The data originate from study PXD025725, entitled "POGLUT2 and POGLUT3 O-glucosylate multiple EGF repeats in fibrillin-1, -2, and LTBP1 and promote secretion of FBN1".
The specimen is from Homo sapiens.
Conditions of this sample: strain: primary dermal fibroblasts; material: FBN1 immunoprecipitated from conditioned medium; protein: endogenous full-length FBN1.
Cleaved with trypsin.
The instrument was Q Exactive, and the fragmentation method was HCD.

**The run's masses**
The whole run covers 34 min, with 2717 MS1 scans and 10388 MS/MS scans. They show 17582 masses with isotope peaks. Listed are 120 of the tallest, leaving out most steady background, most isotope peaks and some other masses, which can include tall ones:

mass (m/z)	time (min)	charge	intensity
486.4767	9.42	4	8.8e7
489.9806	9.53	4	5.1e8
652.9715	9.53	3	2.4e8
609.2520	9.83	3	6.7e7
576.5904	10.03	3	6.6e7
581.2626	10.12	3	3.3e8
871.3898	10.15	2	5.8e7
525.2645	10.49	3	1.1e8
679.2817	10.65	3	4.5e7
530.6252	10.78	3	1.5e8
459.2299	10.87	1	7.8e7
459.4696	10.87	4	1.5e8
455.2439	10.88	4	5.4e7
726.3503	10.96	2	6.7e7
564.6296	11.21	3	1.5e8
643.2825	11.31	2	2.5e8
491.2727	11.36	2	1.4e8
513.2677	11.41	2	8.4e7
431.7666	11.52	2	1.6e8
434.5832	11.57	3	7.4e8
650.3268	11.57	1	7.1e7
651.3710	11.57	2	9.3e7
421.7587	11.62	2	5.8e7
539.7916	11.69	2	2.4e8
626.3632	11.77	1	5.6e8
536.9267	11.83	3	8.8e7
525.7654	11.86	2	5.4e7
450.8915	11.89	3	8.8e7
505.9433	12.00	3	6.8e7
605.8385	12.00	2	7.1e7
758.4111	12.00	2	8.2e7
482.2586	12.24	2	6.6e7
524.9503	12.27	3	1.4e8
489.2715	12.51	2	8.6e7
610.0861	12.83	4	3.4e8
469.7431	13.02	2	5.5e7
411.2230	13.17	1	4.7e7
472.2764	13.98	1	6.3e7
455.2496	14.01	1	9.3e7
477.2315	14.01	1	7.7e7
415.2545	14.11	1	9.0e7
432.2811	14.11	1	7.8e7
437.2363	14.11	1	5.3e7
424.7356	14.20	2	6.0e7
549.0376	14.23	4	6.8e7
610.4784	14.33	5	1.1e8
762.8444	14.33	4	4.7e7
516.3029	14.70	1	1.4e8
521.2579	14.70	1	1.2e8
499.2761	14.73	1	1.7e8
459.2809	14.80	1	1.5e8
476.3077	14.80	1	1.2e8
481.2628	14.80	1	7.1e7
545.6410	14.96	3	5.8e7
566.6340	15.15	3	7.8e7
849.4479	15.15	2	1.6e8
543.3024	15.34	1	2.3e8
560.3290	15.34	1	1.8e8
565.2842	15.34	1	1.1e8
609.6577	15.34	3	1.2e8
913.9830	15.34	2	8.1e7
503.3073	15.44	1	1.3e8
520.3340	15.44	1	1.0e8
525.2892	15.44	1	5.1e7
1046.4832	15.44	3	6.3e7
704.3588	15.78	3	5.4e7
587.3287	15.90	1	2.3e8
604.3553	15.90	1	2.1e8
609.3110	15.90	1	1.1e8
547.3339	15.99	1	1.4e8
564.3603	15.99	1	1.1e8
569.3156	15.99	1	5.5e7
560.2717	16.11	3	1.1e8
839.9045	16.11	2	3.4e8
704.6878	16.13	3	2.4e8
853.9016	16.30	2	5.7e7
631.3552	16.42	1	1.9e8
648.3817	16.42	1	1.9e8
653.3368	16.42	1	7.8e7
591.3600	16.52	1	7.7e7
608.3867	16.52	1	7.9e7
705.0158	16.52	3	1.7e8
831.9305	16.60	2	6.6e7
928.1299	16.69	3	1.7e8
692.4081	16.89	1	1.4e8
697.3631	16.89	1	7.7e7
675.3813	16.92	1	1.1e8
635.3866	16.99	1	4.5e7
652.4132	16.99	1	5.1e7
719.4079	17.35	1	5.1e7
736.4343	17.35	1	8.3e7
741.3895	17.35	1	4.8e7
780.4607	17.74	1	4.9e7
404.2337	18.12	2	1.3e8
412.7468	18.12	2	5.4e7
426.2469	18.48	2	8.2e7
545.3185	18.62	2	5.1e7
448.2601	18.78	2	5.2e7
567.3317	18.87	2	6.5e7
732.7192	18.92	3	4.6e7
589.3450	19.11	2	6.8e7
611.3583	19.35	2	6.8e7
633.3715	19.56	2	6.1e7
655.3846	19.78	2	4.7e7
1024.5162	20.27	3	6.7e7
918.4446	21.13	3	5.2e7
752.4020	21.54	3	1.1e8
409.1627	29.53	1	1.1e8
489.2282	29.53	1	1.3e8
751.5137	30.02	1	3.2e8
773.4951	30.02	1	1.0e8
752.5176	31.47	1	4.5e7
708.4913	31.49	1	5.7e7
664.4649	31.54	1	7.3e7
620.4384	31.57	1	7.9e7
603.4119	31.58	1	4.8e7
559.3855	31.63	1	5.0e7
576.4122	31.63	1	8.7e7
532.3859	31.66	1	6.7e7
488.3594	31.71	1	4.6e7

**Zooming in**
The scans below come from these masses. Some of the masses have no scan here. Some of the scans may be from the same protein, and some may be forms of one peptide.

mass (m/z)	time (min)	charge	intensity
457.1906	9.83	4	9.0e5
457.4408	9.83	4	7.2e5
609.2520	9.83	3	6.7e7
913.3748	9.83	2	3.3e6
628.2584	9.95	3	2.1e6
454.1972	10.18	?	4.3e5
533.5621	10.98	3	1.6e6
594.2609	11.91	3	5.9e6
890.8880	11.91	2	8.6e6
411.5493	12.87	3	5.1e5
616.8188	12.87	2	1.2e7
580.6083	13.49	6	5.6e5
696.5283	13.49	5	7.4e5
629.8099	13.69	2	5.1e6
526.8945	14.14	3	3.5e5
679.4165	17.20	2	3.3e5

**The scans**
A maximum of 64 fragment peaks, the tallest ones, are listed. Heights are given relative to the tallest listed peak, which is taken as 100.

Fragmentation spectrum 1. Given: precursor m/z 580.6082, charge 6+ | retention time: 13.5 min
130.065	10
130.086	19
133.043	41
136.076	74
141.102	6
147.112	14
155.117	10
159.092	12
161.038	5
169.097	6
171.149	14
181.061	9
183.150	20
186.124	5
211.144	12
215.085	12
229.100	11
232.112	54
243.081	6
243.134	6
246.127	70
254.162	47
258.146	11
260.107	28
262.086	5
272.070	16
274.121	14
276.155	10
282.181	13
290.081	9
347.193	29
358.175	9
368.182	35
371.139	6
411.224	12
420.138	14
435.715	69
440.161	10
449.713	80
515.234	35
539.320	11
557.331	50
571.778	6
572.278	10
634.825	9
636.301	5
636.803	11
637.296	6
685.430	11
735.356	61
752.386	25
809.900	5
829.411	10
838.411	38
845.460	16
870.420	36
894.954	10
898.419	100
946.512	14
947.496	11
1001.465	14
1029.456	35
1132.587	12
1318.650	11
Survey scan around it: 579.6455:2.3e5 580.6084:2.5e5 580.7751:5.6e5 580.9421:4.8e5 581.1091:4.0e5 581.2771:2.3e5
Interpretation: RPHETGGYMLEC[+57.0215]VC[+57.0215]LGN[+0.9840]GKGEWTC[+57.0215]KPIAEK (firm, 98%)
Protein: Fibronectin (FN1, P02751)
Fragment assignments: {"y1-NH3+": 130.086, "imm(C(cam))": 133.043, "imm(Y)": 136.076, "y1+": 147.112, "imm(W)": 159.092, "int. PI-CO": 183.150, "int. GK": 186.124, "int. PI": 211.144, "int. C[+57.0215]V-CO": 232.112, "int. LE": 243.134, "int. C[+57.0215]L-CO": 246.127, "b2+": 254.162, "y2-H2O+": 258.146, "int. C[+57.0215]V": 260.107, "int. TC[+57.0215]": 262.086, "int. EC[+57.0215]-H2O": 272.070, "int. C[+57.0215]L": 274.121, "y2+": 276.155, "int. PIA": 282.181, "int. EC[+57.0215]": 290.081, "y3+": 347.193, "int. GN[+0.9840]GK": 358.175, "b7++": 368.182, "int. PIAE": 411.224, "int. C[+57.0215]VC[+57.0215]": 420.138, "b8++": 449.713, "b9++": 515.234, "y5-H2O+": 539.320, "y5+": 557.331, "b10++": 571.778, "b11++": 636.301, "y6+": 685.430, "b7+": 735.356, "y13++": 752.386, "y14++": 809.900, "y15-H2O++": 829.411, "y15++": 838.411, "y7+": 845.460, "a8+": 870.420, "y16++": 894.954, "b8+": 898.419, "y8+": 946.512, "a9+": 1001.465, "b9+": 1029.456, "y9+": 1132.587, "y11+": 1318.650}

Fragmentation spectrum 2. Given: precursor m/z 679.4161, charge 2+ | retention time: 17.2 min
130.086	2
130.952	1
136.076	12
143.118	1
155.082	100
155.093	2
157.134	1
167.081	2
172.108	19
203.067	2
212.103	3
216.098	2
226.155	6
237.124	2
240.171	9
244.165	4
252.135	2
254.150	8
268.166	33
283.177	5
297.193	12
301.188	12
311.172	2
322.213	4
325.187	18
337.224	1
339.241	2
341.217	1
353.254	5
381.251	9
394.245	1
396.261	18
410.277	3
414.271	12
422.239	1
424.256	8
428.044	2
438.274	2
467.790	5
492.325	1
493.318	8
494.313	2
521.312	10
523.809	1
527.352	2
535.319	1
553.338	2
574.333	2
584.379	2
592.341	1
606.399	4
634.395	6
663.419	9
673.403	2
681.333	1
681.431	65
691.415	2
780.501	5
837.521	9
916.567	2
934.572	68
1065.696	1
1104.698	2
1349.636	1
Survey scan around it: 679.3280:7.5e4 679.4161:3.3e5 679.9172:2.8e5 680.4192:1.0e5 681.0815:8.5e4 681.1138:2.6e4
Interpretation: GVPGLPGVPGLLGPK (good, 95%)
Protein: Collagen alpha-1(VIII) chain (COL8A1, P27658)
Fragment assignments: {"y1-NH3+": 130.086, "int. PG": 155.082, "a3+": 226.155, "y2+": 244.165, "b3+": 254.150, "int. PGL": 268.166, "y3-H2O+": 283.177, "y3+": 301.188, "b4+": 311.172, "int. GLPG": 325.187, "y7++": 341.217, "int. PGLL": 381.251, "y4-H2O+": 396.261, "y4+": 414.271, "int. PGLPG": 422.239, "b5+": 424.256, "int. PGLLG": 438.274, "y10++": 467.790, "b6+": 521.312, "y5+": 527.352, "y6+": 584.379, "y7+": 681.431, "y8+": 780.501, "y9+": 837.521, "y10+": 934.572}

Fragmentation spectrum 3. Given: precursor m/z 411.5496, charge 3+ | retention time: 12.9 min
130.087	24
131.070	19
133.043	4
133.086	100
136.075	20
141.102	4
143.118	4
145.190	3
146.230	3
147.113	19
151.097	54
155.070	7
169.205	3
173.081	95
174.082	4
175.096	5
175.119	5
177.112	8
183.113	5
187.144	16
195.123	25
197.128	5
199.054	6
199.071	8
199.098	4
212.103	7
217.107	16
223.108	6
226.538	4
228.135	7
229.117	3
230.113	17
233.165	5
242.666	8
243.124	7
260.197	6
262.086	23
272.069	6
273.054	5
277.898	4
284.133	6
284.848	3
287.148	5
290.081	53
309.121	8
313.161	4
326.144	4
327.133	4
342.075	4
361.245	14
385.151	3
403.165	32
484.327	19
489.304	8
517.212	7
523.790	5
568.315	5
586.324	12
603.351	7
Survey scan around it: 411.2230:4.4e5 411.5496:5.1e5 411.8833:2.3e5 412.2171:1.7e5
Interpretation: C[+57.0215]EININGATLK (firm, 99%)
Protein: Fibrillin-1 (FBN1, P35555)
Fragment assignments: {"y1-NH3+": 130.087, "a1+": 133.043, "y1+": 147.113, "int. GAT-H2O": 212.103, "int. GAT": 230.113, "y2+": 260.197, "a2+": 262.086, "b2-H2O+": 272.069, "b2+": 290.081, "y3+": 361.245, "b3-H2O+": 385.151, "b3+": 403.165, "y5+": 489.304, "b4+": 517.212, "y6-NH3+": 586.324, "y6+": 603.351}

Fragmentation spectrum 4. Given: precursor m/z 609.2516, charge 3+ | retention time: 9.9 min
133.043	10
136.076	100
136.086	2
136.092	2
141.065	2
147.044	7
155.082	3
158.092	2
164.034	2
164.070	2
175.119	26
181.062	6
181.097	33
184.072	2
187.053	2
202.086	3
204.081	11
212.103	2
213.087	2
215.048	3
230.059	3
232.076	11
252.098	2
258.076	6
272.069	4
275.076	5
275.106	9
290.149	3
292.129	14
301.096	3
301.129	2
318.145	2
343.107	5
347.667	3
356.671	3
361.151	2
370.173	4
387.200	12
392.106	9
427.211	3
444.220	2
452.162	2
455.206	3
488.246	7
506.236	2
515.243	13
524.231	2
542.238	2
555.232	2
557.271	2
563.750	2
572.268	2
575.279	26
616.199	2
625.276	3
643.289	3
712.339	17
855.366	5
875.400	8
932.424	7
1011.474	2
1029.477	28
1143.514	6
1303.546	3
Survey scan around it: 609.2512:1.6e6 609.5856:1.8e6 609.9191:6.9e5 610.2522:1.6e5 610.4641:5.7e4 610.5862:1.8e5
Interpretation: YQC[+57.0215]AC[+57.0215]NPGYHSTPDR (firm, 99%)
Protein: Fibrillin-1 (FBN1, P35555)
Fragment assignments: {"imm(C(cam))": 133.043, "imm(Y)": 136.076, "int. PG": 155.082, "y1-NH3+": 158.092, "y1+": 175.119, "int. C[+57.0215]A-CO": 204.081, "int. NP": 212.103, "int. PD": 213.087, "int. C[+57.0215]A": 232.076, "b2-NH3+": 275.106, "y2+": 290.149, "b2+": 292.129, "int. YH": 301.129, "int. PGY": 318.145, "y6-H2O++": 347.667, "y6++": 356.671, "y3-NH3+": 370.173, "y3+": 387.200, "int. C[+57.0215]AC[+57.0215]": 392.106, "b3+": 452.162, "int. PGYH": 455.206, "y4+": 488.246, "y9-H2O++": 506.236, "y9++": 515.243, "int. PGYHS": 542.238, "y5-H2O+": 557.271, "y10-NH3++": 563.750, "y10++": 572.268, "y5+": 575.279, "int. PGYHST": 643.289, "y6+": 712.339, "y7+": 875.400, "y8+": 932.424, "y9-H2O+": 1011.474, "y9+": 1029.477, "y10+": 1143.514, "y11+": 1303.546}

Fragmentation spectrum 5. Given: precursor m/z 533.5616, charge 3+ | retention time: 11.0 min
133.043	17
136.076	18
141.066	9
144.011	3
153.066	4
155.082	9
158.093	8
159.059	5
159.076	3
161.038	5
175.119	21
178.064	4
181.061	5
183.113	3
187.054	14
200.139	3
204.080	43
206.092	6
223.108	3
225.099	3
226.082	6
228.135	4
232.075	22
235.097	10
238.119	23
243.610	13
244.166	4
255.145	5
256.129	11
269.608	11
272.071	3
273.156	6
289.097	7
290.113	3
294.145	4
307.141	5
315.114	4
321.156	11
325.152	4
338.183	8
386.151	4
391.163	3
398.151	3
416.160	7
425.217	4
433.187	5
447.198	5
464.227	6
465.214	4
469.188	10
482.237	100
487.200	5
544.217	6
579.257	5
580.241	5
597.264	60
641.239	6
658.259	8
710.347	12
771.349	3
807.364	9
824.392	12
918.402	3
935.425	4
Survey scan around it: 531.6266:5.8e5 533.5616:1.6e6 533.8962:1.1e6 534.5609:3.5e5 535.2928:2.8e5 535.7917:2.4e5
Interpretation: C[+57.0215]APGTC[+57.0215]QNLDGSYR (firm, 99%)
Protein: Fibrillin-1 (FBN1, P35555)
Fragment assignments: {"a1+": 133.043, "imm(Y)": 136.076, "int. GT-H2O": 141.066, "int. PG": 155.082, "y1-NH3+": 158.093, "int. GT": 159.076, "y1+": 175.119, "int. NL-CO": 200.139, "a2+": 204.080, "int. NL": 228.135, "b2+": 232.075, "int. PGT-H2O": 238.119, "int. PGT": 256.129, "int. C[+57.0215]Q": 289.097, "y2-NH3+": 321.156, "y2+": 338.183, "b4+": 386.151, "int. PGTC[+57.0215]": 416.160, "y3+": 425.217, "y4-H2O+": 464.227, "y4-NH3+": 465.214, "b5-H2O+": 469.188, "y4+": 482.237, "b5+": 487.200, "int. PGTC[+57.0215]Q": 544.217, "y5-H2O+": 579.257, "y5-NH3+": 580.241, "y5+": 597.264, "int. PGTC[+57.0215]QN": 658.259, "y6+": 710.347, "y7-NH3+": 807.364, "y7+": 824.392, "y8-NH3+": 935.425}

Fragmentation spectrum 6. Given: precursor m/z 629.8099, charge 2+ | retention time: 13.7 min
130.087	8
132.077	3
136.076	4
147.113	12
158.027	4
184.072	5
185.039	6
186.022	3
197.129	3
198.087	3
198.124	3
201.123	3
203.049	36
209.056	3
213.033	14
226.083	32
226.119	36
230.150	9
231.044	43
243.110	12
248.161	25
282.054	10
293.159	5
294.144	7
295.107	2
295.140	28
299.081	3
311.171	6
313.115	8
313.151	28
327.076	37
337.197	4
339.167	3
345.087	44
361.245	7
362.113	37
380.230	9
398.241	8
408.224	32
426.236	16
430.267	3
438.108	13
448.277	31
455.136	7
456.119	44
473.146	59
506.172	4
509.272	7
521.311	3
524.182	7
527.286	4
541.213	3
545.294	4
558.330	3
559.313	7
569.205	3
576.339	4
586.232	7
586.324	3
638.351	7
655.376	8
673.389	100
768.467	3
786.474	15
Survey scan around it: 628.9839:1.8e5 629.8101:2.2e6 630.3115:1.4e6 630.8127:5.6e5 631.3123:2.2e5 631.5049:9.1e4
Interpretation: not identified

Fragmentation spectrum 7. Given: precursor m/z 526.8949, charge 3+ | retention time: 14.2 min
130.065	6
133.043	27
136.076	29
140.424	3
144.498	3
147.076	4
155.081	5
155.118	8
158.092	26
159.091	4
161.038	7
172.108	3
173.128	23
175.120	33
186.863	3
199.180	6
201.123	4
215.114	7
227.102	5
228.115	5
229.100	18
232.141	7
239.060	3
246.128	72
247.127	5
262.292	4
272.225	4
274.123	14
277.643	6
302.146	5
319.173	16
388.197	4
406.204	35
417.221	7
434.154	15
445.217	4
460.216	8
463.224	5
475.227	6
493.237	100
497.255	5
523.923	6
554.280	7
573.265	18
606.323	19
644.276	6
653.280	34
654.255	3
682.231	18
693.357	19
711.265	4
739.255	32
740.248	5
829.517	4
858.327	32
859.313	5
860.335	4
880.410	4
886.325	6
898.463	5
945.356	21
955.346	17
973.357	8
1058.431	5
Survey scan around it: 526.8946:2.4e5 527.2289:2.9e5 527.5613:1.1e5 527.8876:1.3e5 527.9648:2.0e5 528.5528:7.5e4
Interpretation: C[+57.0215]LC[+57.0215]PEGFSLSSSGR plus a sodium ion in place of a proton (+21.982 Da), site not determined (good, 90%)
Protein: Fibrillin-1 (FBN1, P35555)
Fragment assignments: {"a1+": 133.043, "y1-NH3+": 158.092, "int. SL-CO": 173.128, "y1+": 175.120, "int. SL": 201.123, "y2-NH3+": 215.114, "y2+": 232.141, "a2+": 246.128, "b2+": 274.123, "y3-NH3+": 302.146, "y3+": 319.173, "y4-H2O+": 388.197, "y4+": 406.204, "b3+": 434.154, "y5-H2O+": 475.227, "y5+": 493.237, "y11++": 573.265, "y6+": 606.323, "y12-H2O++": 644.276, "y12++": 653.280, "b5+": 682.231, "y7+": 693.357, "b6+": 739.255, "a7+": 858.327, "y9-NH3+": 880.410, "b7+": 886.325, "a8+": 945.356, "b8-H2O+": 955.346, "b8+": 973.357}

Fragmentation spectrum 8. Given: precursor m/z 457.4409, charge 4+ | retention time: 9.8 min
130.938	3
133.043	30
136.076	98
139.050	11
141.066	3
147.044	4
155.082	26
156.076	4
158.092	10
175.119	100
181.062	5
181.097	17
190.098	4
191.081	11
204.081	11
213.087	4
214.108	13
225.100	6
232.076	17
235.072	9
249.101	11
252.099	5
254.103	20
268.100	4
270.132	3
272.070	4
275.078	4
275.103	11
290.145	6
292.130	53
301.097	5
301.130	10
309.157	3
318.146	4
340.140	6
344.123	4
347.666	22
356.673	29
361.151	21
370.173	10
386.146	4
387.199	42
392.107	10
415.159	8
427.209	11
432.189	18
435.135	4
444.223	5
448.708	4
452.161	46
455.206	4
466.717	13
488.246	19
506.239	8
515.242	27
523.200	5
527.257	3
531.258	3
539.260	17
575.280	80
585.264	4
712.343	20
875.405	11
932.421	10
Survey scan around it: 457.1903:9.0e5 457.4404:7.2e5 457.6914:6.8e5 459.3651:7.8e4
Interpretation: YQC[+57.0215]AC[+57.0215]NPGYHSTPDR with an M+1 precursor (firm, 98%)
Protein: Fibrillin-1 (FBN1, P35555)
Fragment assignments: {"imm(C(cam))": 133.043, "imm(Y)": 136.076, "int. PG": 155.082, "y1-NH3+": 158.092, "y1+": 175.119, "int. C[+57.0215]A-CO": 204.081, "int. PD": 213.087, "int. HS": 225.100, "int. C[+57.0215]A": 232.076, "b2-NH3+": 275.103, "y2+": 290.145, "b2+": 292.130, "int. YH": 301.130, "int. PGY": 318.146, "y6-H2O++": 347.666, "y6++": 356.673, "y3-NH3+": 370.173, "y3+": 387.199, "int. C[+57.0215]AC[+57.0215]": 392.107, "int. NPGY": 432.189, "b3-NH3+": 435.135, "b3+": 452.161, "int. PGYH": 455.206, "y8++": 466.717, "y4+": 488.246, "y9-H2O++": 506.239, "y9++": 515.242, "b4+": 523.200, "y5+": 575.280, "y6+": 712.343, "y7+": 875.405, "y8+": 932.421}

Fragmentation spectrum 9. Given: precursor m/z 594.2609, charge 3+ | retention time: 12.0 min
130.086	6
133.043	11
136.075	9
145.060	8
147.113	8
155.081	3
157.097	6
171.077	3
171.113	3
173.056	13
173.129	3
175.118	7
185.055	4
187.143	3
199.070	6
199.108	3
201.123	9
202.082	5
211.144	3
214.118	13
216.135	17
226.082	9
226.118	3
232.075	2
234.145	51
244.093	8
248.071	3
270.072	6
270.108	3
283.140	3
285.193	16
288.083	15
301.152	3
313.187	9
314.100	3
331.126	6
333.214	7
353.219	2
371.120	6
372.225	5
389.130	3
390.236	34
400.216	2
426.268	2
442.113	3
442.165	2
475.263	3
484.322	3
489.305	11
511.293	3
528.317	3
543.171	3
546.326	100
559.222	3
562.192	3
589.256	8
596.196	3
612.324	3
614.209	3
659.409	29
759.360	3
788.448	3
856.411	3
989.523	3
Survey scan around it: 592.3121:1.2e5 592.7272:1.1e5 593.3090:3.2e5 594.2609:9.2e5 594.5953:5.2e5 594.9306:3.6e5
Interpretation: GDN[+0.9840]GDTAC[+57.0215]SNEIGVGVSK (firm, 98%)
Protein: Fibrillin-1 (FBN1, P35555)
Fragment assignments: {"y1-NH3+": 130.086, "imm(C(cam))": 133.043, "a2+": 145.060, "y1+": 147.113, "int. GV": 157.097, "int. IG": 171.113, "b2+": 173.056, "int. SN": 202.082, "int. GVG": 214.118, "y2-H2O+": 216.135, "int. NE-H2O": 226.082, "int. AC[+57.0215]": 232.075, "y2+": 234.145, "int. NE": 244.093, "int. C[+57.0215]S": 248.071, "b3-H2O+": 270.072, "b3+": 288.083, "int. GVGV": 313.187, "int. SNE": 331.126, "y3+": 333.214, "y4-H2O+": 372.225, "int. N[+0.9840]GDT": 389.130, "y4+": 390.236, "y5+": 489.305, "y6-H2O+": 528.317, "b6-H2O+": 543.171, "y6+": 546.326, "b7-H2O+": 614.209, "y7+": 659.409, "y8+": 788.448, "y10+": 989.523}

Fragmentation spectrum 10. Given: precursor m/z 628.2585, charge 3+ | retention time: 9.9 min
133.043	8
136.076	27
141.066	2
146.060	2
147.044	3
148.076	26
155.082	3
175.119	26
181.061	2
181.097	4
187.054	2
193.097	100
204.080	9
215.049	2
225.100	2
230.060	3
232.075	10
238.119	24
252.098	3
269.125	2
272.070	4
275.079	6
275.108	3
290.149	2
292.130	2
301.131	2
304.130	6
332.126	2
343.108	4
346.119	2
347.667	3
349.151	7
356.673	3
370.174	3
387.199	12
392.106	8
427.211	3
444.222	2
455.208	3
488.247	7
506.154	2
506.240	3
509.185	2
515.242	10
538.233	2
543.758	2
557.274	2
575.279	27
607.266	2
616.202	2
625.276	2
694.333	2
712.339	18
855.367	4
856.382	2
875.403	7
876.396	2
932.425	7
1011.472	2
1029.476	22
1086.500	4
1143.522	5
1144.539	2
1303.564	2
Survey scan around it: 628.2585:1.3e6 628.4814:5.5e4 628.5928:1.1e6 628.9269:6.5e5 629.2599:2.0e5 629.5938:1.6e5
Relative to scan 4, the neutral mass is about 57.02 Da heavier. The peaks in common include that scan's y5+, y6+, y6++, y7+, y8+, y9+, y9++ and y10+. Moved by the same mass: that scan's b2+ to 349.151, b3+ to 509.185.
Interpretation: [+57.0215]-YQC[+57.0215]AC[+57.0215]NPGYHSTPDR (fair, 70%)
Protein: Fibrillin-1 (FBN1, P35555), if the peptide is right
Fragment assignments: {"imm(C(cam))": 133.043, "imm(Y)": 136.076, "int. PG": 155.082, "y1+": 175.119, "a1+": 193.097, "int. C[+57.0215]A-CO": 204.080, "int. HS": 225.100, "int. C[+57.0215]A": 232.075, "int. NPG": 269.125, "y2+": 290.149, "int. YH": 301.131, "b2-NH3+": 332.126, "int. AC[+57.0215]N": 346.119, "y6-H2O++": 347.667, "b2+": 349.151, "y6++": 356.673, "y3-NH3+": 370.174, "y3+": 387.199, "int. C[+57.0215]AC[+57.0215]": 392.106, "int. PGYH": 455.208, "y4+": 488.247, "y9-H2O++": 506.240, "b3+": 509.185, "y9++": 515.242, "y5-H2O+": 557.274, "y5+": 575.279, "y6-H2O+": 694.333, "y6+": 712.339, "y7+": 875.403, "y8+": 932.425, "y9-H2O+": 1011.472, "y9+": 1029.476, "y10+": 1143.522}

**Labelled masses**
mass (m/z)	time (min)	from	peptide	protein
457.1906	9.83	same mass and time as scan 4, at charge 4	YQC[+57.0215]AC[+57.0215]NPGYHSTPDR	FBN1
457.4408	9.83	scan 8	YQC[+57.0215]AC[+57.0215]NPGYHSTPDR with an M+1 precursor	FBN1
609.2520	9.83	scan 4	YQC[+57.0215]AC[+57.0215]NPGYHSTPDR	FBN1
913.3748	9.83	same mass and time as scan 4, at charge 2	YQC[+57.0215]AC[+57.0215]NPGYHSTPDR	FBN1
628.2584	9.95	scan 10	[+57.0215]-YQC[+57.0215]AC[+57.0215]NPGYHSTPDR (uncertain)	FBN1, if the peptide is right
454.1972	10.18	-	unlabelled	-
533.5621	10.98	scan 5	C[+57.0215]APGTC[+57.0215]QNLDGSYR	FBN1
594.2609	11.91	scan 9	GDN[+0.9840]GDTAC[+57.0215]SNEIGVGVSK	FBN1
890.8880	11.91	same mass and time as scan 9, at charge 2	GDN[+0.9840]GDTAC[+57.0215]SNEIGVGVSK	FBN1
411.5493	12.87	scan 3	C[+57.0215]EININGATLK	FBN1
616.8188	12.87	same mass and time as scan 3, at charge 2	C[+57.0215]EININGATLK	FBN1
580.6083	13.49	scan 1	RPHETGGYMLEC[+57.0215]VC[+57.0215]LGN[+0.9840]GKGEWTC[+57.0215]KPIAEK	FN1
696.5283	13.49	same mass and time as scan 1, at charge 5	RPHETGGYMLEC[+57.0215]VC[+57.0215]LGN[+0.9840]GKGEWTC[+57.0215]KPIAEK	FN1
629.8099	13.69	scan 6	unlabelled	-
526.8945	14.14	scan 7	C[+57.0215]LC[+57.0215]PEGFSLSSSGR with a sodium ion in place of a proton (+21.982 Da) (unlocalised)	FBN1
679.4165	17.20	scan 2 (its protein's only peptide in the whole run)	GVPGLPGVPGLLGPK	COL8A1 (rests on one peptide)

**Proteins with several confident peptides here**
- Scans 3, 4, 5, 7, 8 and 9: 5 peptides of Fibrillin-1 (FBN1, P35555). These scans cover residues 862-872, 1178-1192, 1542-1559, 1984-1997 and 2038-2051 of its 2871 residues. Scan 10 may belong here too.